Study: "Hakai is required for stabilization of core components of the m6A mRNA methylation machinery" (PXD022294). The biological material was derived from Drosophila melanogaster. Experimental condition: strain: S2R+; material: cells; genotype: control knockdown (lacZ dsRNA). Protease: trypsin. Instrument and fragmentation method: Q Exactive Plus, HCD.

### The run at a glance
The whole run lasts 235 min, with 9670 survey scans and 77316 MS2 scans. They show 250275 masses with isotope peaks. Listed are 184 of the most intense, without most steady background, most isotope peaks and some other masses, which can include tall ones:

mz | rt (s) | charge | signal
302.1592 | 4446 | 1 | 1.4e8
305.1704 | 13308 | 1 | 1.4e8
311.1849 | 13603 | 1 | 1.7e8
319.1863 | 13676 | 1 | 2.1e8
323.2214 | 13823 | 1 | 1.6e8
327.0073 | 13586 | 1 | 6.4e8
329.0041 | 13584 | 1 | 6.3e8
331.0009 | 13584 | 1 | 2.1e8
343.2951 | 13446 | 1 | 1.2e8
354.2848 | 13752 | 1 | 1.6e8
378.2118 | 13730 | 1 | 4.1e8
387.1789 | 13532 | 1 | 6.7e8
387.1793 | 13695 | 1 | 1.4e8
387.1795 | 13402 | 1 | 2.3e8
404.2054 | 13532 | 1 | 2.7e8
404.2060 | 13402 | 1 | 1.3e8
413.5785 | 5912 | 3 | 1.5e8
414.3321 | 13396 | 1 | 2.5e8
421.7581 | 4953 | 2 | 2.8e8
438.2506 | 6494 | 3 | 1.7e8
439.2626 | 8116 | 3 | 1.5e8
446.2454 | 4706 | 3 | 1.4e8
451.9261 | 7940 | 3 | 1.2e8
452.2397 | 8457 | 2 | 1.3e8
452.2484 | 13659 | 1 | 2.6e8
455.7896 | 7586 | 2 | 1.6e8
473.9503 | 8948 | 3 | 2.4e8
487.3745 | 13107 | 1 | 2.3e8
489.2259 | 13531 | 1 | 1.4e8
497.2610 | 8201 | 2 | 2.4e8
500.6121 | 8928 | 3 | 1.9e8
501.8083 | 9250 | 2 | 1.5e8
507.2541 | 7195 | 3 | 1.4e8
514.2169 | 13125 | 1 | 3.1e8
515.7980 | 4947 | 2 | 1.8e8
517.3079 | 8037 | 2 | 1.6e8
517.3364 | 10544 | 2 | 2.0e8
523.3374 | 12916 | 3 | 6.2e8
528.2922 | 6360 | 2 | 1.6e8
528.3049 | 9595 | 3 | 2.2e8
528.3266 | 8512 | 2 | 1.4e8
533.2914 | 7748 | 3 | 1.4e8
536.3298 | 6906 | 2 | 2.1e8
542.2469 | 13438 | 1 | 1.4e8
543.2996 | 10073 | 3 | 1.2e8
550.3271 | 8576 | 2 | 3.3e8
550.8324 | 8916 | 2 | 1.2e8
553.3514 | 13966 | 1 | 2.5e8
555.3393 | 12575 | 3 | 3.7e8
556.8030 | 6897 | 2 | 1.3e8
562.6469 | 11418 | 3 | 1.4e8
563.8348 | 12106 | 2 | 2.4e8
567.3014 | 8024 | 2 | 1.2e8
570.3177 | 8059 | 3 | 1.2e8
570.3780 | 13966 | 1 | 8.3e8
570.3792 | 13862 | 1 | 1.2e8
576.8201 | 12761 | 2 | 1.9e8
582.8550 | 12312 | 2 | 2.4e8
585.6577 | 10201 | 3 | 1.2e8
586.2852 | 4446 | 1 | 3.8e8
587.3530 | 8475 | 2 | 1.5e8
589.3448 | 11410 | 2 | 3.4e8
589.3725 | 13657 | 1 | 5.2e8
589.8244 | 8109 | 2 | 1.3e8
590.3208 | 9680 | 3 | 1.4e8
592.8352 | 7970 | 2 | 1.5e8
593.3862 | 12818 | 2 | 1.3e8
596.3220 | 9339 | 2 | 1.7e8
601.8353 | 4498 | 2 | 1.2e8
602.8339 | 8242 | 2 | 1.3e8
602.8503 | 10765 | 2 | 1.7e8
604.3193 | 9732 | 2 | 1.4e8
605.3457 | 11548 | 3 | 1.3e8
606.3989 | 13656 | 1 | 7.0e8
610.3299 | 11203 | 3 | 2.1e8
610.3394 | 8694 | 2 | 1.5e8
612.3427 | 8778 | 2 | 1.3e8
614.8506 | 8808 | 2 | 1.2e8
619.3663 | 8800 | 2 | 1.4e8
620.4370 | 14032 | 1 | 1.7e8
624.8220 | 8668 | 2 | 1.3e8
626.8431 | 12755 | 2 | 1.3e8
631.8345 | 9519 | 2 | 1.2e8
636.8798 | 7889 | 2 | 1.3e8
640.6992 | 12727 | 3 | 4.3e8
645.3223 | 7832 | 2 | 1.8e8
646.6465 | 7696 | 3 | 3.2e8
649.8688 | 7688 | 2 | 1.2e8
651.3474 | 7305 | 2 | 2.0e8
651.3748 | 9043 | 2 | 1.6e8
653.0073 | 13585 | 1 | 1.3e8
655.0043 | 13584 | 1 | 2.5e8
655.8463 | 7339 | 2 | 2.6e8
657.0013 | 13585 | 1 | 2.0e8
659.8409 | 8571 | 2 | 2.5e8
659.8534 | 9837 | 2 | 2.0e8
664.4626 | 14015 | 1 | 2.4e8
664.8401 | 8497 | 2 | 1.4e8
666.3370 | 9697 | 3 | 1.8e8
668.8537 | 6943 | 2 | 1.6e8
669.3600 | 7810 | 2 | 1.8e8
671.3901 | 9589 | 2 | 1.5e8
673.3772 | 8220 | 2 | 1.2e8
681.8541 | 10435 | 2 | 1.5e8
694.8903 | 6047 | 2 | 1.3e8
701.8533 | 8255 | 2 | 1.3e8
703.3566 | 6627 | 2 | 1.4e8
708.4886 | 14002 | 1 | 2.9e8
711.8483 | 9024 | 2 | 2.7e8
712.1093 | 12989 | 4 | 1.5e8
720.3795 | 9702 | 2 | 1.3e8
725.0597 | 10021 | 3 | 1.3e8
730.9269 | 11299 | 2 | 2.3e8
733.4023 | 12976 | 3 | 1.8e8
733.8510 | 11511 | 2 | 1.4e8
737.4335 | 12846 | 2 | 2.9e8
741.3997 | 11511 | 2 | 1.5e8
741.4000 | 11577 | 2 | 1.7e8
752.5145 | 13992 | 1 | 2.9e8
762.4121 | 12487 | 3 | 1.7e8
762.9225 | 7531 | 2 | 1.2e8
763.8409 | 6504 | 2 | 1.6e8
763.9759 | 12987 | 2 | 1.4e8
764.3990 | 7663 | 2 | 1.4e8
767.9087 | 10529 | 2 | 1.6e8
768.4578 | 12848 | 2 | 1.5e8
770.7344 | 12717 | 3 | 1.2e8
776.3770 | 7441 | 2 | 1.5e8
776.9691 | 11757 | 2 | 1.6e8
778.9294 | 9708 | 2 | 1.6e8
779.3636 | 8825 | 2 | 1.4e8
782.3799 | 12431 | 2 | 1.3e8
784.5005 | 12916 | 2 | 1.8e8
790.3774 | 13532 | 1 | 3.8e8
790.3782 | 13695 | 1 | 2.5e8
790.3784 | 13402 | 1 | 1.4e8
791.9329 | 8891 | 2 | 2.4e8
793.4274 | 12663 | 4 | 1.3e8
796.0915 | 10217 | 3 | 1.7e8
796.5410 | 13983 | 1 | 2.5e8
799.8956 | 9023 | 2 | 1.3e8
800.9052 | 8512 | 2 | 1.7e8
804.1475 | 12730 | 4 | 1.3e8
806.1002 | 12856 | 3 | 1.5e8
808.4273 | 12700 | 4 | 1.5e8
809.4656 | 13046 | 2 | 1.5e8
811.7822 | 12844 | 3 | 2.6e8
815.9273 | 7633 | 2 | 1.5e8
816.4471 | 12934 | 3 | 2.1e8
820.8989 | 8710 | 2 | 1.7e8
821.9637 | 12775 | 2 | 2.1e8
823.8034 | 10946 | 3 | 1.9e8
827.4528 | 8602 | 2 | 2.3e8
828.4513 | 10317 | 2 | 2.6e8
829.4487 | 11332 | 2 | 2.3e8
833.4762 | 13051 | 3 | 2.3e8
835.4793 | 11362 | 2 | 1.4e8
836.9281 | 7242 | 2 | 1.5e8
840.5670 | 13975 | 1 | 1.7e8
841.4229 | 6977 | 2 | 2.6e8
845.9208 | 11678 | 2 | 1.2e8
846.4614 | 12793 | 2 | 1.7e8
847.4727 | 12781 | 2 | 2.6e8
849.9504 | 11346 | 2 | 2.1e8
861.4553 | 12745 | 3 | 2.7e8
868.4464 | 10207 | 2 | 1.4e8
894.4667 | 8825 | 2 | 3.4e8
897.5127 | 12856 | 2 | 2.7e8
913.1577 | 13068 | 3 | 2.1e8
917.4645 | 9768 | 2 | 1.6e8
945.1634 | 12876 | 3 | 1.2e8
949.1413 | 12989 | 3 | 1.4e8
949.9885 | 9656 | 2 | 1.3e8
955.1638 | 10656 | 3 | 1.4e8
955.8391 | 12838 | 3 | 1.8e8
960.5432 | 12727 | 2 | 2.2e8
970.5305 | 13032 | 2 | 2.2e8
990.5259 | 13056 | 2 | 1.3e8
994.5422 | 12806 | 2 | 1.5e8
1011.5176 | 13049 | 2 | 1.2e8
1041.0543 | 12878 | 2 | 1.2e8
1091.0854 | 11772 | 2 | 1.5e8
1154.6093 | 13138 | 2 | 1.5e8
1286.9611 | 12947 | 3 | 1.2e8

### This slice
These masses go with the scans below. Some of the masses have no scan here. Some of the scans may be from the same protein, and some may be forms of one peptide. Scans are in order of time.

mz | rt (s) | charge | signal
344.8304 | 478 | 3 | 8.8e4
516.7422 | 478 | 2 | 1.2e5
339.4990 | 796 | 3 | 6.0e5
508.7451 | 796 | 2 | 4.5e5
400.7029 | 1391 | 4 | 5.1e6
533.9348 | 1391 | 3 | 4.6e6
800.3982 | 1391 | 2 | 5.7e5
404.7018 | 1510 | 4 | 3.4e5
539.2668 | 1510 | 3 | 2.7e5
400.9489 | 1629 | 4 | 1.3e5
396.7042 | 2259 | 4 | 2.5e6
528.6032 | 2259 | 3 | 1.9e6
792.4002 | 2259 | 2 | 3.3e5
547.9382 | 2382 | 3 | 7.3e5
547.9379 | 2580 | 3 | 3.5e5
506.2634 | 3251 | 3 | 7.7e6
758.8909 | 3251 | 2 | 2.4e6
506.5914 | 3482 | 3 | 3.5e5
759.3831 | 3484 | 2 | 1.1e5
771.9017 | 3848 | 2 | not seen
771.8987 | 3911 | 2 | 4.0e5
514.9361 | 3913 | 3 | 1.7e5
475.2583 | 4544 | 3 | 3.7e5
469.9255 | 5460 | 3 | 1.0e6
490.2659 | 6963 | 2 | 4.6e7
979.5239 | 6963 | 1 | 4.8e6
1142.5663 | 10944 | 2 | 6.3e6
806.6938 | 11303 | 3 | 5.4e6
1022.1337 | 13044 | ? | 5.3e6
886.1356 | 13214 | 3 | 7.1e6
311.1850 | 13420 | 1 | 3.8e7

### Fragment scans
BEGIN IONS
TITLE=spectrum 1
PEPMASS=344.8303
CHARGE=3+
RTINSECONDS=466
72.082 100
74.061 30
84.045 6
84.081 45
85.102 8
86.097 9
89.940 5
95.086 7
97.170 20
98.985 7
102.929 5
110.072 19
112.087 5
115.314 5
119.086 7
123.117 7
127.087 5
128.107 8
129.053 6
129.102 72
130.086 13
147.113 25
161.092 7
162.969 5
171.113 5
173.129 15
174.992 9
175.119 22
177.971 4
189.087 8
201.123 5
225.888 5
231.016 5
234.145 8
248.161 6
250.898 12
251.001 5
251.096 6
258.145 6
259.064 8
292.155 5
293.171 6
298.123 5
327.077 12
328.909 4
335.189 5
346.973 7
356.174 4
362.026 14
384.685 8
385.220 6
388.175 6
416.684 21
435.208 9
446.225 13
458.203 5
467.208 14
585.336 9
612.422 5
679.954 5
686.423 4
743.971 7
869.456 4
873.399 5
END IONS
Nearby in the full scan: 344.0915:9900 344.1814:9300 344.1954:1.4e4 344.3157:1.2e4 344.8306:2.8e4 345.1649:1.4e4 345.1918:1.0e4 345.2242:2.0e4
Candidates: {"VTGDM[Oxidation]QTHK": 0.95}
Fragment ions: 147.113 is y1, 74.061 is y1 2+, 385.220 is y3, 388.175 is y6 2+, 416.684 is y7 2+, 467.208 is y8 2+, 201.123 is b2, 258.145 is b3, 129.102 is y1-H2O, 130.086 is y1-NH3, 356.174 is y6-CH4SO 2+, 384.685 is y7-CH4SO 2+, 435.208 is y8-CH4SO 2+, 458.203 is y8-H2O 2+, 173.129 is a2, 72.082 is imm(V), 84.045 is imm(Q-NH3), 84.081 is imm(K-NH3), 110.072 is imm(H)

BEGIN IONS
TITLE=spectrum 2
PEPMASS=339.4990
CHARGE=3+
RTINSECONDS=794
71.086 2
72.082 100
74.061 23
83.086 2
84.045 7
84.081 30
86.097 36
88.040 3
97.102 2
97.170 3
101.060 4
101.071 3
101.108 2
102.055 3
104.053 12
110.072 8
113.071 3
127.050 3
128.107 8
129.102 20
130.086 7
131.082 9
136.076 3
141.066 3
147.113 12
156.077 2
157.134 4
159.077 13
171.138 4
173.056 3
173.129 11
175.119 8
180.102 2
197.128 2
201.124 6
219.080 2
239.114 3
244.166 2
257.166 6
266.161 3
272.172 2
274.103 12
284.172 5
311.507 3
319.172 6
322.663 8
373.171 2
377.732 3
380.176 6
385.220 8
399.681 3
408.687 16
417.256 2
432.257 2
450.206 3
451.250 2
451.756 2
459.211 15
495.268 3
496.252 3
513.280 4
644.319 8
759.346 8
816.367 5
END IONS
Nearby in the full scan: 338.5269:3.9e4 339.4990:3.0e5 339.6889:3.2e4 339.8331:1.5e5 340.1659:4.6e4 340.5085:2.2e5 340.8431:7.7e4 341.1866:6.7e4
Compared with scan 1, the neutral mass is about 15.99 Da lighter. Recurring here: that scan's b2, y1, y1 2+ and y3. Shifted by that mass, divided by the ion's charge: that scan's y6 2+ to 380.176, y7 2+ to 408.687, y8 2+ to 459.211.
Candidates: {"VTGDMQTHK": 0.99}
Fragment ions: 147.113 is y1, 74.061 is y1 2+, 284.172 is y2, 385.220 is y3, 513.280 is y4, 644.319 is y5, 322.663 is y5 2+, 759.346 is y6, 380.176 is y6 2+, 816.367 is y7, 408.687 is y7 2+, 459.211 is y8 2+, 201.124 is b2, 373.171 is b4, 129.102 is y1-H2O, 130.086 is y1-NH3, 266.161 is y2-H2O, 495.268 is y4-H2O, 496.252 is y4-NH3, 399.681 is y7-H2O 2+, 450.206 is y8-H2O 2+, 173.129 is a2, 131.082 is internal TG-CO, 141.066 is internal TG-H2O, 159.077 is internal TG, 173.056 is internal GD, 239.114 is internal TH, 274.103 is internal TGD, 72.082 is imm(V), 84.045 is imm(Q-NH3), 84.081 is imm(K-NH3), 88.040 is imm(D), 101.071 is imm(Q), 101.108 is imm(K), 104.053 is imm(M), 110.072 is imm(H)

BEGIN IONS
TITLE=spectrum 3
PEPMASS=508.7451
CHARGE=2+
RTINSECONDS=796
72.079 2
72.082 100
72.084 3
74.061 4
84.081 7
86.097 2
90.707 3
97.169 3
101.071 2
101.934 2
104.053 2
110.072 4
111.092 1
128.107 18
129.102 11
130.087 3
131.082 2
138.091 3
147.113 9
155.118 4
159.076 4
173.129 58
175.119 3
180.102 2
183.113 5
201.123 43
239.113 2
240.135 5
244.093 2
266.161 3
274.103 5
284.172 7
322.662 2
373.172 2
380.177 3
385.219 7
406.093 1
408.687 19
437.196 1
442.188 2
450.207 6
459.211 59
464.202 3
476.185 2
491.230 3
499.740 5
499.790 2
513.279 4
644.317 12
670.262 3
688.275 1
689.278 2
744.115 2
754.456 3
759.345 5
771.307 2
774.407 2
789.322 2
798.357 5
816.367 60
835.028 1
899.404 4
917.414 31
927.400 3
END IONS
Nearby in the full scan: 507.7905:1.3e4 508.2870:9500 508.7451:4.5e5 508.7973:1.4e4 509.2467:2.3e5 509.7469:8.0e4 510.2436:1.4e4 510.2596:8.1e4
The same neutral mass as scan 2, at another charge and at about the same time. Shared peaks include that scan's y4, y5, y5 2+, y6, y6 2+, y7, y7 2+ and y8 2+.
Candidates: {"VTGDMQTHK": 0.99}
Fragment ions: 147.113 is y1, 284.172 is y2, 385.219 is y3, 513.279 is y4, 644.317 is y5, 322.662 is y5 2+, 759.345 is y6, 380.177 is y6 2+, 816.367 is y7, 408.687 is y7 2+, 917.414 is y8, 459.211 is y8 2+, 201.123 is b2, 373.172 is b4, 129.102 is y1-H2O, 130.087 is y1-NH3, 266.161 is y2-H2O, 798.357 is y7-H2O, 899.404 is y8-H2O, 450.207 is y8-H2O 2+, 183.113 is b2-H2O, 240.135 is b3-H2O, 173.129 is a2, 499.740 is precursor-H2O 2+, 131.082 is internal TG-CO, 159.076 is internal TG, 239.113 is internal TH, 274.103 is internal TGD, 72.082 is imm(V), 74.061 is imm(T), 84.081 is imm(K-NH3), 101.071 is imm(Q), 104.053 is imm(M), 110.072 is imm(H)

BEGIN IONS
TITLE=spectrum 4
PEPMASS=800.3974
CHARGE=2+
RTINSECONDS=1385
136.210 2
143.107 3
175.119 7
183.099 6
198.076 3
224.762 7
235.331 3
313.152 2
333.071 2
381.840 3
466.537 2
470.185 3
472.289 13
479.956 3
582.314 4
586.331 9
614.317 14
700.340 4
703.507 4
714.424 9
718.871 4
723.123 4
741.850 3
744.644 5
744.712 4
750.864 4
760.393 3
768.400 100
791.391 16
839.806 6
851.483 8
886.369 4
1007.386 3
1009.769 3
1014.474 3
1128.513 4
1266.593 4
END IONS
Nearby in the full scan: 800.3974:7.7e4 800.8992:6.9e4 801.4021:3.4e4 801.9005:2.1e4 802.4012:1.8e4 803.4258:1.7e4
Relative to scan 1, this peptide measures about 567.31 Da heavier. Shifted by that mass, divided by the ion's charge: that scan's y1 to 714.424 (y6 here), y7 2+ to 700.340 (y12 2+ here), y8 2+ to 750.864 (y13 2+ here).
Candidates: {"VTGDM[Oxidation]QTHKNPSLR": 0.99}
Fragment ions: 175.119 is y1, 472.289 is y4, 586.331 is y5, 714.424 is y6, 851.483 is y7, 614.317 is y10 2+, 700.340 is y12 2+, 750.864 is y13 2+, 886.369 is b8, 1014.474 is b9, 1128.513 is b10, 582.314 is y10-CH4SO 2+, 768.400 is precursor-CH4SO 2+, 791.391 is precursor-H2O 2+

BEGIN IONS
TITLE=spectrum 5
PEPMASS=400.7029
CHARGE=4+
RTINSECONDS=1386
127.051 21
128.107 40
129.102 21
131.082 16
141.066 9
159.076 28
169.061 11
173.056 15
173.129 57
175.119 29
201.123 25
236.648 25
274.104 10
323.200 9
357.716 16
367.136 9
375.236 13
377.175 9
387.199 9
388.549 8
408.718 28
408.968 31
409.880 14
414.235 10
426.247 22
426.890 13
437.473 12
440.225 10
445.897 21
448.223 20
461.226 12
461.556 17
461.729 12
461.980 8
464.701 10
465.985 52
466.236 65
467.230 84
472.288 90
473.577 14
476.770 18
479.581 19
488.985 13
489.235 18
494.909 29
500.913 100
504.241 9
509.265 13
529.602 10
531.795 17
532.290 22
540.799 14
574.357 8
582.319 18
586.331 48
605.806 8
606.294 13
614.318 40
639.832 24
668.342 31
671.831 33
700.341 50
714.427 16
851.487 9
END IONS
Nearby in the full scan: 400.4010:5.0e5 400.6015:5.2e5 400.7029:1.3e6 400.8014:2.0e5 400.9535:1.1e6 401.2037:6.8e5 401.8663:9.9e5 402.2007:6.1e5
The same neutral mass as scan 4, at another charge and at about the same time. The peaks in common include that scan's y1, y4, y5, y6, y7, y10 2+ and y12 2+.
Candidates: {"VTGDM[Oxidation]QTHKNPSLR": 0.99}
Fragment ions: 175.119 is y1, 375.236 is y3, 472.288 is y4, 236.648 is y4 2+, 586.331 is y5, 714.427 is y6, 357.716 is y6 2+, 851.487 is y7, 426.247 is y7 2+, 476.770 is y8 2+, 540.799 is y9 2+, 614.318 is y10 2+, 409.880 is y10 3+, 671.831 is y11 2+, 448.223 is y11 3+, 700.341 is y12 2+, 467.230 is y12 3+, 500.913 is y13 3+, 201.123 is b2, 531.795 is y9-H2O 2+, 532.290 is y9-NH3 2+, 582.319 is y10-CH4SO 2+, 605.806 is y10-NH3 2+, 639.832 is y11-CH4SO 2+, 668.342 is y12-CH4SO 2+, 173.129 is a2, 131.082 is internal TG-CO, 141.066 is internal TG-H2O, 159.076 is internal TG, 173.056 is internal GD, 274.104 is internal TGD

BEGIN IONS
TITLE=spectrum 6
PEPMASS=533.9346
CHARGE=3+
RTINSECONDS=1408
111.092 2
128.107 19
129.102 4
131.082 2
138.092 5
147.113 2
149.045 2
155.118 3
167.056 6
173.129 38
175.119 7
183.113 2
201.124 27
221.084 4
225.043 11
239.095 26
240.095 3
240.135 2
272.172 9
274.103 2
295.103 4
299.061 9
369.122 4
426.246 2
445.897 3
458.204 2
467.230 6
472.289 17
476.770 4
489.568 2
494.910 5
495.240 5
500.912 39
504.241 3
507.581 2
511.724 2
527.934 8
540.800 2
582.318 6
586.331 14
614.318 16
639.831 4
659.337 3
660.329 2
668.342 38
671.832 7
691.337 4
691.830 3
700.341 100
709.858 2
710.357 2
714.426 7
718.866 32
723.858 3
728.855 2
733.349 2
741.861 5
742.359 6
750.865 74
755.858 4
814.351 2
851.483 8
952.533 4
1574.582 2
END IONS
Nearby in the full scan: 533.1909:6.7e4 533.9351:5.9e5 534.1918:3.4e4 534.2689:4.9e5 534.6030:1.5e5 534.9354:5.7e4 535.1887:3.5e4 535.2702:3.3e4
Same neutral mass as scan 5, in a different charge state and at about the same time. Shared peaks include scan 5's y7 2+, y8 2+, y9 2+, y10 2+, y11 2+, y12 2+, y12 3+ and y13 3+.
Candidates: {"VTGDM[Oxidation]QTHKNPSLR": 0.99}
Fragment ions: 175.119 is y1, 472.289 is y4, 586.331 is y5, 714.426 is y6, 851.483 is y7, 426.246 is y7 2+, 952.533 is y8, 476.770 is y8 2+, 540.800 is y9 2+, 614.318 is y10 2+, 671.832 is y11 2+, 700.341 is y12 2+, 467.230 is y12 3+, 750.865 is y13 2+, 500.912 is y13 3+, 201.124 is b2, 582.318 is y10-CH4SO 2+, 639.831 is y11-CH4SO 2+, 668.342 is y12-CH4SO 2+, 691.337 is y12-H2O 2+, 691.830 is y12-NH3 2+, 718.866 is y13-CH4SO 2+, 741.861 is y13-H2O 2+, 742.359 is y13-NH3 2+, 183.113 is b2-H2O, 240.135 is b3-H2O, 173.129 is a2, 527.934 is precursor-H2O 3+, 274.103 is internal TGD

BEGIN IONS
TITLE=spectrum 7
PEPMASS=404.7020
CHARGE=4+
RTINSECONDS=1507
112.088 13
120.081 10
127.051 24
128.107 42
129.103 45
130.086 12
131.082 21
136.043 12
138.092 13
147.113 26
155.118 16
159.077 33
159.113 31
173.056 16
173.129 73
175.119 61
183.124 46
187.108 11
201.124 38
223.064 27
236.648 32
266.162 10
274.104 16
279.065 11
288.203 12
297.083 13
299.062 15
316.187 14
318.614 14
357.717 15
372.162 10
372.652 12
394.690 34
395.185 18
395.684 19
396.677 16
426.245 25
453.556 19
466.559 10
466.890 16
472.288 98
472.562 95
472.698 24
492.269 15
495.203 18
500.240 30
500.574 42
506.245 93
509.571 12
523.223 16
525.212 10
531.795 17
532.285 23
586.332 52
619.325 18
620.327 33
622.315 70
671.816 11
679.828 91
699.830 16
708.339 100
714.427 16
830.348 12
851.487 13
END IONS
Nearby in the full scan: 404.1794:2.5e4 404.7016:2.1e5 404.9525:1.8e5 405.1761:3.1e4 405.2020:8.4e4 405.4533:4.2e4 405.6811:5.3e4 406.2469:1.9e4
Compared with scan 5, this peptide measures about 16.00 Da heavier. The peaks in common include that scan's y1, y4, y4 2+, y5, y6, y6 2+, y7 and y7 2+. Shifted by that mass, divided by the ion's charge: scan 5's y10 2+ to 622.315, y11 2+ to 679.828, y11 3+ to 453.556, y12 2+ to 708.339, y12 3+ to 472.562.
Candidates: {"VTGDM[Dioxidation]QTHKNPSLR": 0.85}
Fragment ions: 175.119 is y1, 288.203 is y2, 472.288 is y4, 236.648 is y4 2+, 586.332 is y5, 714.427 is y6, 357.717 is y6 2+, 851.487 is y7, 426.245 is y7 2+, 622.315 is y10 2+, 679.828 is y11 2+, 453.556 is y11 3+, 708.339 is y12 2+, 472.562 is y12 3+, 506.245 is y13 3+, 201.124 is b2, 531.795 is y9-H2O 2+, 532.285 is y9-NH3 2+, 699.830 is y12-NH3 2+, 173.129 is a2, 131.082 is internal TG-CO, 159.077 is internal TG, 173.056 is internal GD, 266.162 is internal HK, 274.104 is internal TGD, 279.065 is internal DM[Dioxidation], 112.088 is imm(R-NH3)

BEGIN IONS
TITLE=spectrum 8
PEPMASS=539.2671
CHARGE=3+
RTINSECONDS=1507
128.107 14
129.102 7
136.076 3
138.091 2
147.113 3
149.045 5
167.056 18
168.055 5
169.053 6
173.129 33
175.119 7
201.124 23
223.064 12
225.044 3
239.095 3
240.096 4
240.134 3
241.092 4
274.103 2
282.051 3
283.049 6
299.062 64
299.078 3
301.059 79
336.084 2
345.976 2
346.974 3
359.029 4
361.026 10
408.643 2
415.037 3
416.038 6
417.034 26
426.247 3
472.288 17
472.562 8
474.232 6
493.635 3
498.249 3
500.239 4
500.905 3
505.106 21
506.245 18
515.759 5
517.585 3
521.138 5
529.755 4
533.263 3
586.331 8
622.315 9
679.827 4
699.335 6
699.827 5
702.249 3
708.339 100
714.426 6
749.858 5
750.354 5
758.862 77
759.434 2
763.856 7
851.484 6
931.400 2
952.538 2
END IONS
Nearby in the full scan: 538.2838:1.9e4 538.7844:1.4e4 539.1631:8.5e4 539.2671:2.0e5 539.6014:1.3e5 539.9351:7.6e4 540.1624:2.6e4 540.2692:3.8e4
Same neutral mass as scan 7, at another charge and at about the same time. Recurring here: scan 7's y6, y7, y7 2+, y10 2+, y11 2+, y12 2+, y12 3+ and y13 3+.
Candidates: {"VTGDM[Dioxidation]QTHKNPSLR": 0.90}
Fragment ions: 175.119 is y1, 472.288 is y4, 586.331 is y5, 714.426 is y6, 851.484 is y7, 426.247 is y7 2+, 952.538 is y8, 622.315 is y10 2+, 679.827 is y11 2+, 708.339 is y12 2+, 472.562 is y12 3+, 758.862 is y13 2+, 506.245 is y13 3+, 201.124 is b2, 699.335 is y12-H2O 2+, 699.827 is y12-NH3 2+, 749.858 is y13-H2O 2+, 750.354 is y13-NH3 2+, 240.134 is b3-H2O, 173.129 is a2, 533.263 is precursor-H2O 3+, 274.103 is internal TGD, 336.084 is internal GDM[Dioxidation]

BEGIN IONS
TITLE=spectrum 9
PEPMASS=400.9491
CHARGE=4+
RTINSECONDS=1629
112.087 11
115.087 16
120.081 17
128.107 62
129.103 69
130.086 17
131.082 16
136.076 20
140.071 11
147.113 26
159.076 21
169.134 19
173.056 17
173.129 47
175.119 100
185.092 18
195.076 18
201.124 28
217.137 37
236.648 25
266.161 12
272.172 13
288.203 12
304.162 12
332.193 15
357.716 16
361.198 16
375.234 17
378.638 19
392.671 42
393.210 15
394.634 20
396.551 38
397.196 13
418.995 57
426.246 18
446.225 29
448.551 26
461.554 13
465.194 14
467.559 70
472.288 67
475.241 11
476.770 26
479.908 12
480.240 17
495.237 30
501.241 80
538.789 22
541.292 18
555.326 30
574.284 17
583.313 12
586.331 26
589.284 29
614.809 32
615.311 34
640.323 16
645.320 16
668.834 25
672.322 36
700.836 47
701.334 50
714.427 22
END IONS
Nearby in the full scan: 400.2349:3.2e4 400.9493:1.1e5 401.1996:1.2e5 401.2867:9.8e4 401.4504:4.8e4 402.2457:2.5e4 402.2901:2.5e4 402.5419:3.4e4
Compared with scan 5, the neutral mass is about 0.98 Da heavier. Recurring here: scan 5's y3, y4, y4 2+, y5, y6, y6 2+, y7 2+ and y8 2+. Moved by the same mass, divided by the ion's charge: scan 5's y9 2+ to 541.292, y10 2+ to 614.809, y11 2+ to 672.322, y11 3+ to 448.551, y12 2+ to 700.836.
Candidates: {"VTGDM[Oxidation]Q[Deamidated]THKNPSLR": 0.99}
Fragment ions: 175.119 is y1, 288.203 is y2, 375.234 is y3, 472.288 is y4, 236.648 is y4 2+, 586.331 is y5, 714.427 is y6, 357.716 is y6 2+, 426.246 is y7 2+, 476.770 is y8 2+, 541.292 is y9 2+, 361.198 is y9 3+, 614.809 is y10 2+, 672.322 is y11 2+, 448.551 is y11 3+, 700.836 is y12 2+, 467.559 is y12 3+, 501.241 is y13 3+, 201.124 is b2, 640.323 is y11-CH4SO 2+, 668.834 is y12-CH4SO 2+, 173.129 is a2, 131.082 is internal TG-CO, 159.076 is internal TG, 173.056 is internal GD, 185.092 is internal PS, 266.161 is internal HK, 112.087 is imm(R-NH3), 615.311 is y10 2+ 13C, 701.334 is y12 2+ 13C

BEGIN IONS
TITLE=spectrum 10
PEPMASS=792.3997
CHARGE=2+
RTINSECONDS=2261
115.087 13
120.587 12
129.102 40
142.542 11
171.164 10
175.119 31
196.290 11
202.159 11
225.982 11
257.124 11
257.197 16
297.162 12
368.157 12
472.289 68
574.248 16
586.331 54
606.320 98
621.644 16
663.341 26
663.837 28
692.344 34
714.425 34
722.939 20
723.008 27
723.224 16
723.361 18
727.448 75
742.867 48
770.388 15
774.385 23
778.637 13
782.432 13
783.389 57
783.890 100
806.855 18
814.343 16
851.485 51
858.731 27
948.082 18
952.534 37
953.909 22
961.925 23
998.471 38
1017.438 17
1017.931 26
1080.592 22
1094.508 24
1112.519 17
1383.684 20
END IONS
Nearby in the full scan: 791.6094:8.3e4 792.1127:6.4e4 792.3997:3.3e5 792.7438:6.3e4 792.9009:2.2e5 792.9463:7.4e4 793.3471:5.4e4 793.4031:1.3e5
Compared with scan 4, this peptide measures about 16.00 Da lighter. Shared peaks include scan 4's y1, y4, y5, y6 and y7. Moved by the same mass, divided by the ion's charge: scan 4's b9 to 998.471, b10 to 1112.519, y10 2+ to 606.320, y12 2+ to 692.344, y13 2+ to 742.867.
Candidates: {"VTGDMQTHKNPSLR": 0.99}
Fragment ions: 175.119 is y1, 472.289 is y4, 586.331 is y5, 714.425 is y6, 851.485 is y7, 952.534 is y8, 1080.592 is y9, 606.320 is y10 2+, 663.837 is y11 2+, 1383.684 is y12, 692.344 is y12 2+, 742.867 is y13 2+, 998.471 is b9, 1112.519 is b10, 1094.508 is b10-H2O, 783.389 is precursor-H2O 2+, 783.890 is precursor-NH3 2+

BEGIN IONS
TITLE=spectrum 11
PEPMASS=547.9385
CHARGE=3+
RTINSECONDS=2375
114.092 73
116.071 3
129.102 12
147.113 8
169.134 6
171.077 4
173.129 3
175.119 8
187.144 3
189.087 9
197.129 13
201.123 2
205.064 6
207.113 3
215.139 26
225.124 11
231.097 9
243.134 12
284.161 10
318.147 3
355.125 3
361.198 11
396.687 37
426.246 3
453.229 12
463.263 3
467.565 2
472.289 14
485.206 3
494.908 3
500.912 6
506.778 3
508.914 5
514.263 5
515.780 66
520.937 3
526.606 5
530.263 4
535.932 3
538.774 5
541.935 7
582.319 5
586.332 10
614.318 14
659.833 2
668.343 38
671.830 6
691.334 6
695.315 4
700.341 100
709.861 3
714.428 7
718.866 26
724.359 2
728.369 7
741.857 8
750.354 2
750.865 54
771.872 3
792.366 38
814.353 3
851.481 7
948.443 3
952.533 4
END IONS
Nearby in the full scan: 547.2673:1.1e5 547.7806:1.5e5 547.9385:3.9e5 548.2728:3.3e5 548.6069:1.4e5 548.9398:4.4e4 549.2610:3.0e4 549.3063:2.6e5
Relative to scan 5, this peptide measures about 42.01 Da heavier. Recurring here: scan 5's y5, y6, y7, y7 2+, y10 2+, y11 2+, y12 2+ and y13 3+. Moved by the same mass: scan 5's b2 to 243.134.
Candidates: {"[Acetyl]-VTGDM[Oxidation]QTHKNPSLR": 0.75}
Fragment ions: 175.119 is y1, 472.289 is y4, 586.332 is y5, 714.428 is y6, 851.481 is y7, 426.246 is y7 2+, 952.533 is y8, 614.318 is y10 2+, 671.830 is y11 2+, 700.341 is y12 2+, 750.865 is y13 2+, 500.912 is y13 3+, 243.134 is b2, 582.319 is y10-CH4SO 2+, 668.343 is y12-CH4SO 2+, 691.334 is y12-H2O 2+, 718.866 is y13-CH4SO 2+, 741.857 is y13-H2O 2+, 225.124 is b2-H2O, 114.092 is a1, 215.139 is a2, 526.606 is precursor-CH4SO 3+, 541.935 is precursor-H2O 3+, 173.129 is internal SL-CO, 201.123 is internal SL

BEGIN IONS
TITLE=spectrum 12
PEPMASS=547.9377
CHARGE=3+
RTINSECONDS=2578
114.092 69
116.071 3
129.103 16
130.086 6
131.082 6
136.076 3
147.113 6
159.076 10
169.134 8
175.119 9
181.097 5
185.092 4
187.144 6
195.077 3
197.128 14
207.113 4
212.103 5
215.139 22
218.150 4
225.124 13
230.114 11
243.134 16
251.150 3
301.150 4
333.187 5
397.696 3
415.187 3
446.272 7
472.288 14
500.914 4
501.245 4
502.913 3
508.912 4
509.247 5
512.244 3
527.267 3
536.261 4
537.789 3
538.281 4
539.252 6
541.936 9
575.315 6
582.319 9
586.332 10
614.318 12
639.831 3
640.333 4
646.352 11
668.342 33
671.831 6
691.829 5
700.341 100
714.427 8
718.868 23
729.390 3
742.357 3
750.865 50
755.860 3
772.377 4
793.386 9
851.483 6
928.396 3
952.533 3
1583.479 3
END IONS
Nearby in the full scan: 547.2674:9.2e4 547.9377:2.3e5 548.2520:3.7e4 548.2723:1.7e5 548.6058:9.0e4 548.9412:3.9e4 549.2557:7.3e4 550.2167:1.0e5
Compared with scan 5, the neutral mass is about 42.01 Da heavier. The peaks in common include that scan's y4, y5, y6, y7, y10 2+, y11 2+, y12 2+ and y13 3+. Moved by the same mass: scan 5's b2 to 243.134.
Candidates: {"[Acetyl]-VTGDM[Oxidation]QTHKNPSLR": 0.85}
Fragment ions: 175.119 is y1, 472.288 is y4, 586.332 is y5, 714.427 is y6, 851.483 is y7, 952.533 is y8, 614.318 is y10 2+, 671.831 is y11 2+, 700.341 is y12 2+, 750.865 is y13 2+, 500.914 is y13 3+, 243.134 is b2, 415.187 is b4, 582.319 is y10-CH4SO 2+, 639.831 is y11-CH4SO 2+, 668.342 is y12-CH4SO 2+, 691.829 is y12-NH3 2+, 718.868 is y13-CH4SO 2+, 742.357 is y13-NH3 2+, 225.124 is b2-H2O, 114.092 is a1, 215.139 is a2, 541.936 is precursor-H2O 3+, 131.082 is internal TG-CO, 159.076 is internal TG, 185.092 is internal PS, 212.103 is internal NP, 230.114 is internal QT, 501.245 is y13 3+ 13C, 640.333 is y11-CH4SO 2+ 13C

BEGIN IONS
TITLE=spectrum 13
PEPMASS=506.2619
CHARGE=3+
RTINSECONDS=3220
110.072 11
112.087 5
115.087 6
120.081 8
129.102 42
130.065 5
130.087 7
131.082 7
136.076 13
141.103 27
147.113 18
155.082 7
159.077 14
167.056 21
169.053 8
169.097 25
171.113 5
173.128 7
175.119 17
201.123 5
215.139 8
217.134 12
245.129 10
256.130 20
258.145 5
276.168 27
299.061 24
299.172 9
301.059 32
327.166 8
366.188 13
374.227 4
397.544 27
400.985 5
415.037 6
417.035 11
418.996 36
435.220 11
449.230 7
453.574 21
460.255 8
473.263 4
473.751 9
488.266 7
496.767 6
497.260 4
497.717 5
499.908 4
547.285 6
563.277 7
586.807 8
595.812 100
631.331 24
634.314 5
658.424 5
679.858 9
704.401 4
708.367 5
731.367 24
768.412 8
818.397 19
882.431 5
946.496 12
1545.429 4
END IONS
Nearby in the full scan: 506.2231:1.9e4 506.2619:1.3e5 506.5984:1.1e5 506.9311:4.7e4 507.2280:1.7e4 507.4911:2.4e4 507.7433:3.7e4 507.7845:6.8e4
Candidates: {"TGPAPFKSPAQSGGSK": 0.99}
Fragment ions: 147.113 is y1, 435.220 is y5, 563.277 is y6, 634.314 is y7, 731.367 is y8, 366.188 is y8 2+, 818.397 is y9, 946.496 is y10, 473.751 is y10 2+, 547.285 is y11 2+, 595.812 is y12 2+, 631.331 is y13 2+, 679.858 is y14 2+, 453.574 is y14 3+, 708.367 is y15 2+, 159.077 is b2, 256.130 is b3, 327.166 is b4, 129.102 is y1-H2O, 130.087 is y1-NH3, 586.807 is y12-H2O 2+, 768.412 is b8-H2O, 131.082 is a2, 299.172 is a4, 141.103 is internal PA-CO, 155.082 is internal GP, 169.097 is internal PA, 217.134 is internal PF-CO, 245.129 is internal PF, 460.255 is internal PFKS, 120.081 is imm(F)

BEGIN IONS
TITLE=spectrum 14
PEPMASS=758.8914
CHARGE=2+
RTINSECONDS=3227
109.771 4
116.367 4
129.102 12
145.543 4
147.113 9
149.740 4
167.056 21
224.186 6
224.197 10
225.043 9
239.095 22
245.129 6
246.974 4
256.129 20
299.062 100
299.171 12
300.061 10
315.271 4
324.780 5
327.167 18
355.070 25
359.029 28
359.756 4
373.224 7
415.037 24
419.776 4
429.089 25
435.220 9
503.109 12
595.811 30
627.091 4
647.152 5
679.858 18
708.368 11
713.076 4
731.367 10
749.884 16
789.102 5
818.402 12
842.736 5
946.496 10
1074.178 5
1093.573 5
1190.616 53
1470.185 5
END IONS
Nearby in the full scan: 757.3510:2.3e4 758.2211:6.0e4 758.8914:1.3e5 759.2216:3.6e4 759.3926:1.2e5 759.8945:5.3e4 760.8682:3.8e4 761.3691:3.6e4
The same neutral mass as scan 13, at another charge and at about the same time. The peaks in common include scan 13's y1, y5, y8, y9, y10, y12 2+, y14 2+ and y15 2+.
Candidates: {"TGPAPFKSPAQSGGSK": 0.99}
Fragment ions: 147.113 is y1, 435.220 is y5, 731.367 is y8, 818.402 is y9, 946.496 is y10, 1093.573 is y11, 1190.616 is y12, 595.811 is y12 2+, 679.858 is y14 2+, 708.368 is y15 2+, 256.129 is b3, 327.167 is b4, 129.102 is y1-H2O, 299.171 is a4, 749.884 is precursor-H2O 2+, 373.224 is internal PFK

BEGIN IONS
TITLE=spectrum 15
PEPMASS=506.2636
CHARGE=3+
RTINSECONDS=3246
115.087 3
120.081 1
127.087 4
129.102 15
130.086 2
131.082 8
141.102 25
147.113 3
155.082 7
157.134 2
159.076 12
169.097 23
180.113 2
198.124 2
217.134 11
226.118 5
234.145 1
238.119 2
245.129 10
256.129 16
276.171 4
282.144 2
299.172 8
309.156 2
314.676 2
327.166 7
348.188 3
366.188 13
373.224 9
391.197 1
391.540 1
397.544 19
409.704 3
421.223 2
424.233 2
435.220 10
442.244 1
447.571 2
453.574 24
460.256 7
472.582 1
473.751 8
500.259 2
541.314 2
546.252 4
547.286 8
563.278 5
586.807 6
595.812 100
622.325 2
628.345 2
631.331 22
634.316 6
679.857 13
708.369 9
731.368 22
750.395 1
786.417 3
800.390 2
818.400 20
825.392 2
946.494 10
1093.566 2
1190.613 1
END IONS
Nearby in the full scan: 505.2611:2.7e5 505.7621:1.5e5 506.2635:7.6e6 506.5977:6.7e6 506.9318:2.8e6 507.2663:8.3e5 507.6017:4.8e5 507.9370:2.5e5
The same neutral mass as scan 14, in a different charge state and at about the same time. Recurring here: scan 14's y8, y9, y10, y11, y12, y12 2+, y14 2+ and y15 2+.
Candidates: {"TGPAPFKSPAQSGGSK": 0.99}
Fragment ions: 147.113 is y1, 234.145 is y2, 348.188 is y4, 435.220 is y5, 563.278 is y6, 282.144 is y6 2+, 634.316 is y7, 731.368 is y8, 366.188 is y8 2+, 818.400 is y9, 409.704 is y9 2+, 946.494 is y10, 473.751 is y10 2+, 1093.566 is y11, 547.286 is y11 2+, 1190.613 is y12, 595.812 is y12 2+, 631.331 is y13 2+, 421.223 is y13 3+, 679.857 is y14 2+, 453.574 is y14 3+, 708.369 is y15 2+, 472.582 is y15 3+, 159.076 is b2, 256.129 is b3, 327.166 is b4, 786.417 is b8, 129.102 is y1-H2O, 130.086 is y1-NH3, 546.252 is y6-NH3, 800.390 is y9-H2O, 586.807 is y12-H2O 2+, 622.325 is y13-H2O 2+, 238.119 is b3-H2O, 309.156 is b4-H2O, 131.082 is a2, 299.172 is a4, 500.259 is precursor-H2O 3+, 127.087 is internal GP-CO, 141.102 is internal PA-CO, 155.082 is internal GP, 169.097 is internal PA, 217.134 is internal PF-CO, 226.118 is internal GPA, 245.129 is internal PF, 276.171 is internal FK, 373.224 is internal PFK, 460.256 is internal PFKS, 541.314 is internal PAPFK, 628.345 is internal PAPFKS, 120.081 is imm(F)

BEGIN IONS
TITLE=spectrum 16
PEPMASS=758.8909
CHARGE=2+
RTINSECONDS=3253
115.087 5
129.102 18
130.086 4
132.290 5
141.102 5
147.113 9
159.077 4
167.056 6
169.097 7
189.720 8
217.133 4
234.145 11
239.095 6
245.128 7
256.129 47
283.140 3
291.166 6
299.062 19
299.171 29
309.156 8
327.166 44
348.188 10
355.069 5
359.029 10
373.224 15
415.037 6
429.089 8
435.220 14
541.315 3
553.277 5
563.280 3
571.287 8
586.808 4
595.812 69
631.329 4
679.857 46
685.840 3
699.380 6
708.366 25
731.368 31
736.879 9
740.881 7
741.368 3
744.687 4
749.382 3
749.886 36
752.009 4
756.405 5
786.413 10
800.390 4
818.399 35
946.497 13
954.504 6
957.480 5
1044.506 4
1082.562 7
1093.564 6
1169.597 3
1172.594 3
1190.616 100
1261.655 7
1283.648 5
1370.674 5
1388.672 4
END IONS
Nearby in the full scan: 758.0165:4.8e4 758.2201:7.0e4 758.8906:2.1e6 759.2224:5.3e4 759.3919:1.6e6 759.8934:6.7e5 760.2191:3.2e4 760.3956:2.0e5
Same precursor as scan 14 and at about the same time. Recurring here: scan 14's y8, y9, y10, y11, y12, y12 2+, y14 2+ and y15 2+.
Candidates: {"TGPAPFKSPAQSGGSK": 0.99}
Fragment ions: 147.113 is y1, 234.145 is y2, 291.166 is y3, 348.188 is y4, 435.220 is y5, 563.280 is y6, 731.368 is y8, 818.399 is y9, 946.497 is y10, 1093.564 is y11, 1190.616 is y12, 595.812 is y12 2+, 1261.655 is y13, 631.329 is y13 2+, 679.857 is y14 2+, 708.366 is y15 2+, 159.077 is b2, 256.129 is b3, 327.166 is b4, 571.287 is b6, 699.380 is b7, 786.413 is b8, 954.504 is b10, 1082.562 is b11, 1169.597 is b12, 1283.648 is b14, 1370.674 is b15, 685.840 is b15 2+, 129.102 is y1-H2O, 130.086 is y1-NH3, 800.390 is y9-H2O, 586.808 is y12-H2O 2+, 309.156 is b4-H2O, 553.277 is b6-H2O, 299.171 is a4, 749.886 is precursor-H2O 2+, 141.102 is internal PA-CO, 169.097 is internal PA, 217.133 is internal PF-CO, 245.128 is internal PF, 373.224 is internal PFK, 541.315 is internal PAPFK

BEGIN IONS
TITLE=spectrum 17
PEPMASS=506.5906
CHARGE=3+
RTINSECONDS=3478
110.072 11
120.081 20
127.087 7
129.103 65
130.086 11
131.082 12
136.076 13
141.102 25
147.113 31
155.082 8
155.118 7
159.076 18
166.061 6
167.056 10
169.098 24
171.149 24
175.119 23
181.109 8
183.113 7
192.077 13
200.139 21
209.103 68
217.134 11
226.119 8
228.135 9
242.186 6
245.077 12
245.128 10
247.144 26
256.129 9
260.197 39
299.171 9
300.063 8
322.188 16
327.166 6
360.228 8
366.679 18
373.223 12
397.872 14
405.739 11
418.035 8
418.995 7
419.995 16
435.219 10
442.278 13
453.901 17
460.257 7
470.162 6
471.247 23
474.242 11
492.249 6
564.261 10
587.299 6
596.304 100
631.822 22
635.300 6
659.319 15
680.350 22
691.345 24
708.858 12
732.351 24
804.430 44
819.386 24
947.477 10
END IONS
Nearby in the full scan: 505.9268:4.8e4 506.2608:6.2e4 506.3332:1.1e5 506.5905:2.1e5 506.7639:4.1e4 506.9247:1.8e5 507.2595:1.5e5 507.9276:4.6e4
Relative to scan 15, this peptide measures about 0.98 Da heavier. The peaks in common include scan 15's b2, b3, b4, y1 and y5. Shifted by that mass, divided by the ion's charge: scan 15's y6 to 564.261, y7 to 635.300, y8 to 732.351, y8 2+ to 366.679, y9 to 819.386.
Candidates: {"TGPAPFKSPAQ[Deamidated]SGGSK": 0.99}
Fragment ions: 147.113 is y1, 435.219 is y5, 564.261 is y6, 635.300 is y7, 732.351 is y8, 366.679 is y8 2+, 819.386 is y9, 947.477 is y10, 474.242 is y10 2+, 596.304 is y12 2+, 631.822 is y13 2+, 680.350 is y14 2+, 453.901 is y14 3+, 708.858 is y15 2+, 159.076 is b2, 256.129 is b3, 327.166 is b4, 129.103 is y1-H2O, 130.086 is y1-NH3, 587.299 is y12-H2O 2+, 131.082 is a2, 228.135 is a3, 299.171 is a4, 226.119 is internal GPA, 373.223 is internal PFK, 460.257 is internal PFKS, 120.081 is imm(F)

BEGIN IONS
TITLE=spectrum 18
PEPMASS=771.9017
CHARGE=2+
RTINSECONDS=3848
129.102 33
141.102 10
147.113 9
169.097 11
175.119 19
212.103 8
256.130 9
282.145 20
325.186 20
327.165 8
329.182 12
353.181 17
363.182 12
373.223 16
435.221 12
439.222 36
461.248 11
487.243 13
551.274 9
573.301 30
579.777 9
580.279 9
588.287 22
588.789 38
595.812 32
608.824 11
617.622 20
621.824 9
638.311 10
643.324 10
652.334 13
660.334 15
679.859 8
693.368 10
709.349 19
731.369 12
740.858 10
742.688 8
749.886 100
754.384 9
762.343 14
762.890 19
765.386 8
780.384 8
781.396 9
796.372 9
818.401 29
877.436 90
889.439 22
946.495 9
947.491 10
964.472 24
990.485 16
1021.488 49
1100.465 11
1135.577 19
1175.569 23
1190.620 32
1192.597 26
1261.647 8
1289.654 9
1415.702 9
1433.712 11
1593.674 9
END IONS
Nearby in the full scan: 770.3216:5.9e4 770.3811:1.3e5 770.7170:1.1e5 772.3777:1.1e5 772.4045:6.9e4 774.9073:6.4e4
Compared with scan 15, this peptide measures about 26.02 Da heavier. Recurring here: scan 15's y1, y5, y8, y9, y10, y12, y12 2+ and y14 2+. Shifted by that mass: scan 15's b3 to 282.145, b4 to 353.181.
Candidates: {"[Delta:H(2)C(2)]-TGPAPFKSPAQSGGSK": 0.80}
Fragment ions: 147.113 is y1, 435.221 is y5, 731.369 is y8, 818.401 is y9, 946.495 is y10, 1190.620 is y12, 595.812 is y12 2+, 1261.647 is y13, 679.859 is y14 2+, 282.145 is b3, 353.181 is b4, 129.102 is y1-H2O, 325.186 is a4, 762.890 is precursor-H2O 2+, 947.491 is y10 13C

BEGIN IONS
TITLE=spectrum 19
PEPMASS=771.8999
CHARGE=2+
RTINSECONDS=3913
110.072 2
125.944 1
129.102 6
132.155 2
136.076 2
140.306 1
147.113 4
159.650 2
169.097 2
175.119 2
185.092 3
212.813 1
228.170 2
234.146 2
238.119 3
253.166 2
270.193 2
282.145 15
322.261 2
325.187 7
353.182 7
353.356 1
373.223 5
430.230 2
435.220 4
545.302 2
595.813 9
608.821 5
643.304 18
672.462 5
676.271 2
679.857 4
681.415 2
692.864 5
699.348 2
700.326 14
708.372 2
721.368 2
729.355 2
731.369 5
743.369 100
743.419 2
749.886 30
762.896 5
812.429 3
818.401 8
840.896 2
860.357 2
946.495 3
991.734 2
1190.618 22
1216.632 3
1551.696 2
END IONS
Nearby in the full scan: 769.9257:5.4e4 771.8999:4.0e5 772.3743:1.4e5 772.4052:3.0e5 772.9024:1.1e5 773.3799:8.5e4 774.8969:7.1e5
Compared with scan 15, this peptide measures about 26.02 Da heavier. Recurring here: that scan's y5, y8, y9, y10, y12, y12 2+, y14 2+ and y15 2+. Moved by the same mass: scan 15's b2 to 185.092, b3 to 282.145, b4 to 353.182, b8 to 812.429.
Candidates: {"[Delta:H(2)C(2)]-TGPAPFKSPAQSGGSK": 0.85}
Fragment ions: 147.113 is y1, 234.146 is y2, 435.220 is y5, 731.369 is y8, 818.401 is y9, 946.495 is y10, 1190.618 is y12, 595.813 is y12 2+, 679.857 is y14 2+, 708.372 is y15 2+, 185.092 is b2, 282.145 is b3, 353.182 is b4, 812.429 is b8, 129.102 is y1-H2O, 325.187 is a4, 762.896 is precursor-H2O 2+, 373.223 is internal PFK

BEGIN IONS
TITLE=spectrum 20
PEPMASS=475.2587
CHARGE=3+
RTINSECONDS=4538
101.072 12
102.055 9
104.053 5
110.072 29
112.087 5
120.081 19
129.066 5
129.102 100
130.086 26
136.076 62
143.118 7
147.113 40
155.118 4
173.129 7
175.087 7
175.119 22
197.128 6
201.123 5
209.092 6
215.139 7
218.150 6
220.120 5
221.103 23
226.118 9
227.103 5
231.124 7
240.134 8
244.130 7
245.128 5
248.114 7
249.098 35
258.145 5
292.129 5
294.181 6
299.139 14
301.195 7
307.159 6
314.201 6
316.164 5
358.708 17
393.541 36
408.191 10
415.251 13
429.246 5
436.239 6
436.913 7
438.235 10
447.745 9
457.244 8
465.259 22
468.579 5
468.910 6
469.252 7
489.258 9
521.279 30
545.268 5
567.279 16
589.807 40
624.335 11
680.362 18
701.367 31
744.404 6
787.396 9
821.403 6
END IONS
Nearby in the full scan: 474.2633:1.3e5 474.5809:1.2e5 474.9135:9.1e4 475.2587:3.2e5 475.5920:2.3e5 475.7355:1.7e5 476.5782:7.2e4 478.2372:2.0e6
Candidates: {"DGKKW[Oxidation]IIEYQK": 0.70}
Fragment ions: 147.113 is y1, 438.235 is y3, 567.279 is y4, 680.362 is y5, 436.913 is y10 3+, 429.246 is b4, 316.164 is b5 2+, 744.404 is b6, 129.102 is y1-H2O, 130.086 is y1-NH3, 258.145 is y2-NH3, 489.258 is y7-H2O 2+, 307.159 is b5-H2O 2+, 469.252 is precursor-H2O 3+, 101.072 is imm(Q), 102.055 is imm(E), 136.076 is imm(Y)

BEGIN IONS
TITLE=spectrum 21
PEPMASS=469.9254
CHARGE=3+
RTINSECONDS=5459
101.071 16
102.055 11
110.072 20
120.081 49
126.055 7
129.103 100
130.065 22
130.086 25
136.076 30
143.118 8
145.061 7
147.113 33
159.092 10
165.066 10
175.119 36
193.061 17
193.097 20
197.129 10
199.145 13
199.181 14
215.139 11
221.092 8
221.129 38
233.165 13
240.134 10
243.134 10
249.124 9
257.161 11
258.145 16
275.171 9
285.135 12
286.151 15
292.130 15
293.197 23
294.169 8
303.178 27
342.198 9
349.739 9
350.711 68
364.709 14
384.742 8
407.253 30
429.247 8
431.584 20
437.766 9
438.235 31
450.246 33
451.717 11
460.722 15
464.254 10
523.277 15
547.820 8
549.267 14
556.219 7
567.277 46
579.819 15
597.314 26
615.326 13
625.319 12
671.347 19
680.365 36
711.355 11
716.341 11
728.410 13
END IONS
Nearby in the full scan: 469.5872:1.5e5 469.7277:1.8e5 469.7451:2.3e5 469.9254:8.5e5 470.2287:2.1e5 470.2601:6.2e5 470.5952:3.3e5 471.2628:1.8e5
Candidates: {"DGKKWIIEYQK": 0.99}
Fragment ions: 147.113 is y1, 275.171 is y2, 438.235 is y3, 567.277 is y4, 680.365 is y5, 431.584 is y10 3+, 429.247 is b4, 615.326 is b5, 728.410 is b6, 364.709 is b6 2+, 129.103 is y1-H2O, 130.086 is y1-NH3, 257.161 is y2-H2O, 258.145 is y2-NH3, 549.267 is y4-H2O, 597.314 is b5-H2O, 145.061 is a2, 464.254 is precursor-NH3 3+, 101.071 is imm(Q), 102.055 is imm(E), 136.076 is imm(Y), 159.092 is imm(W)

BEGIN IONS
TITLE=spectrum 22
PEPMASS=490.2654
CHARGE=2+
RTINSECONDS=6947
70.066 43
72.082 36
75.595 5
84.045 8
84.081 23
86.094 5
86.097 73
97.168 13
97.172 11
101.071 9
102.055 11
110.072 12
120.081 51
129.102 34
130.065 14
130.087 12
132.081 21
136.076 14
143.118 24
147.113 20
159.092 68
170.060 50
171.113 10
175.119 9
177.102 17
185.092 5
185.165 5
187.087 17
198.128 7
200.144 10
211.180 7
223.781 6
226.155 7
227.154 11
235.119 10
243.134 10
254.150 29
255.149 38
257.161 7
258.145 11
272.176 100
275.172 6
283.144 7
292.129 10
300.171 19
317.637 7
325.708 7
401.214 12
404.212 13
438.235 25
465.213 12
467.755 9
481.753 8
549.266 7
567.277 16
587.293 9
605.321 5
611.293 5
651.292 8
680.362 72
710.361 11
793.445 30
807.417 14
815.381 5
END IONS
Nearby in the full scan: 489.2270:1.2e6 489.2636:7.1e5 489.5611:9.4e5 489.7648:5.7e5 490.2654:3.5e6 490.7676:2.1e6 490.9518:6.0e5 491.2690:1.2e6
Against scan 21, this peptide measures about 428.24 Da lighter. Shared peaks include scan 21's y1, y2, y3, y4 and y5. Shifted by that mass: scan 21's b6 to 300.171 (b2 here).
Candidates: {"WIIEYQK": 0.99}
Fragment ions: 147.113 is y1, 275.172 is y2, 438.235 is y3, 567.277 is y4, 680.362 is y5, 793.445 is y6, 300.171 is b2, 129.102 is y1-H2O, 130.087 is y1-NH3, 257.161 is y2-H2O, 258.145 is y2-NH3, 549.266 is y4-H2O, 272.176 is a2, 481.753 is precursor-NH3 2+, 243.134 is internal IE, 292.129 is internal YQ, 84.045 is imm(E-H2O), 84.081 is imm(K-NH3), 86.097 is imm(L/I), 101.071 is imm(Q), 102.055 is imm(E), 136.076 is imm(Y), 159.092 is imm(W)

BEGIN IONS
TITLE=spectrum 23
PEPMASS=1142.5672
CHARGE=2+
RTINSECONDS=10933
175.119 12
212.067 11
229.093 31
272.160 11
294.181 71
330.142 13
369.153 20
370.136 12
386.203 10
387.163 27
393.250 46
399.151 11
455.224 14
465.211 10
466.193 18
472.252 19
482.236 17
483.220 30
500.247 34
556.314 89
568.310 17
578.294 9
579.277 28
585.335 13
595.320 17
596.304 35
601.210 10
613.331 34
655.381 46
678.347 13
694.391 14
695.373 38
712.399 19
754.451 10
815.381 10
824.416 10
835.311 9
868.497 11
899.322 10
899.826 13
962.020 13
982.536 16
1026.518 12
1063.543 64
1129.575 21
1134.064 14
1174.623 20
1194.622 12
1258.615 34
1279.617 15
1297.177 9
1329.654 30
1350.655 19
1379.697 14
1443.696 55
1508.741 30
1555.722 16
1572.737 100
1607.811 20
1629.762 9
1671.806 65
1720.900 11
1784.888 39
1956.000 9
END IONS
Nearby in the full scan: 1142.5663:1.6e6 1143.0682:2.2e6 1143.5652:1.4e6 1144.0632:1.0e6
Candidates: {"NNTGLLVENAEM[Oxidation]NNVVYVFK": 0.99}
Fragment ions: 294.181 is y2, 393.250 is y3, 556.314 is y4, 655.381 is y5, 754.451 is y6, 868.497 is y7, 982.536 is y8, 1129.575 is y9, 1258.615 is y10, 1329.654 is y11, 1443.696 is y12, 1572.737 is y13, 1671.806 is y14, 1784.888 is y15, 229.093 is b2, 330.142 is b3, 387.163 is b4, 500.247 is b5, 613.331 is b6, 712.399 is b7, 1026.518 is b10, 1629.762 is b15, 1194.622 is y10-CH4SO, 1379.697 is y12-CH4SO, 1508.741 is y13-CH4SO, 1555.722 is y13-NH3, 1607.811 is y14-CH4SO, 1720.900 is y15-CH4SO, 212.067 is b2-NH3, 369.153 is b4-H2O, 370.136 is b4-NH3, 482.236 is b5-H2O, 483.220 is b5-NH3, 595.320 is b6-H2O, 596.304 is b6-NH3, 694.391 is b7-H2O, 695.373 is b7-NH3, 824.416 is b8-NH3, 472.252 is a5, 585.335 is a6, 1134.064 is precursor-NH3 2+, 272.160 is internal TGL, 386.203 is internal NTGL

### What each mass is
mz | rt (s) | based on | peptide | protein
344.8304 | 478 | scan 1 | VTGDM[Oxidation]QTHK | capt
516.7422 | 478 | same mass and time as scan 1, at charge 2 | VTGDM[Oxidation]QTHK | capt
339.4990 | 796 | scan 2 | VTGDMQTHK | capt
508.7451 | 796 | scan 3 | VTGDMQTHK | capt
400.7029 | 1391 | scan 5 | VTGDM[Oxidation]QTHKNPSLR | capt
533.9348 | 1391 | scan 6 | VTGDM[Oxidation]QTHKNPSLR | capt
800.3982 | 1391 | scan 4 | VTGDM[Oxidation]QTHKNPSLR | capt
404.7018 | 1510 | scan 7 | VTGDM[Dioxidation]QTHKNPSLR | capt
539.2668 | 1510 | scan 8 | VTGDM[Dioxidation]QTHKNPSLR | capt
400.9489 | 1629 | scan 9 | VTGDM[Oxidation]Q[Deamidated]THKNPSLR | capt
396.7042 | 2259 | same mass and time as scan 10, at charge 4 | VTGDMQTHKNPSLR | capt
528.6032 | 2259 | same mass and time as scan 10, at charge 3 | VTGDMQTHKNPSLR | capt
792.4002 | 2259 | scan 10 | VTGDMQTHKNPSLR | capt
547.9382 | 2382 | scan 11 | [Acetyl]-VTGDM[Oxidation]QTHKNPSLR (uncertain) | capt, if the peptide is right
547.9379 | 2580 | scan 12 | [Acetyl]-VTGDM[Oxidation]QTHKNPSLR | capt
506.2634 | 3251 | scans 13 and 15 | TGPAPFKSPAQSGGSK | capt
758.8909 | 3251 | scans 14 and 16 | TGPAPFKSPAQSGGSK | capt
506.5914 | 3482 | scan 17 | TGPAPFKSPAQ[Deamidated]SGGSK | capt
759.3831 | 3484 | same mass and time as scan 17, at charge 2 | TGPAPFKSPAQ[Deamidated]SGGSK | capt
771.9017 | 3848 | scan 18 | [Delta:H(2)C(2)]-TGPAPFKSPAQSGGSK (uncertain) | capt, if the peptide is right
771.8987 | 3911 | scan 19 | [Delta:H(2)C(2)]-TGPAPFKSPAQSGGSK | capt
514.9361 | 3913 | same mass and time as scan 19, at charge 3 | [Delta:H(2)C(2)]-TGPAPFKSPAQSGGSK | capt
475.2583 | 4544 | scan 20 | DGKKW[Oxidation]IIEYQK (uncertain) | capt, if the peptide is right
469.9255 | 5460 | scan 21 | DGKKWIIEYQK | capt
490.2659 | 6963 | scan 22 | WIIEYQK | capt
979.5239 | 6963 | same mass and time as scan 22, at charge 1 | WIIEYQK | capt
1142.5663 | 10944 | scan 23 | NNTGLLVENAEM[Oxidation]NNVVYVFK | capt
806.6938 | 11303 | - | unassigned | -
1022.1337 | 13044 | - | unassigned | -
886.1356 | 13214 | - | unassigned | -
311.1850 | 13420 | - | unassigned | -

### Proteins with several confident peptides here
- Scans 1, 2, 3, 4, 5, 6, 7, 8, 9, 10, 12, 13, 14, 15, 16, 17, 19, 21, 22 and 23: 6 peptides of Adenylyl cyclase-associated protein (capt, Q9VPX6). These scans cover residues 586-615 and 633-663 of its 783 residues. Scans 11, 18 and 20 may belong here too.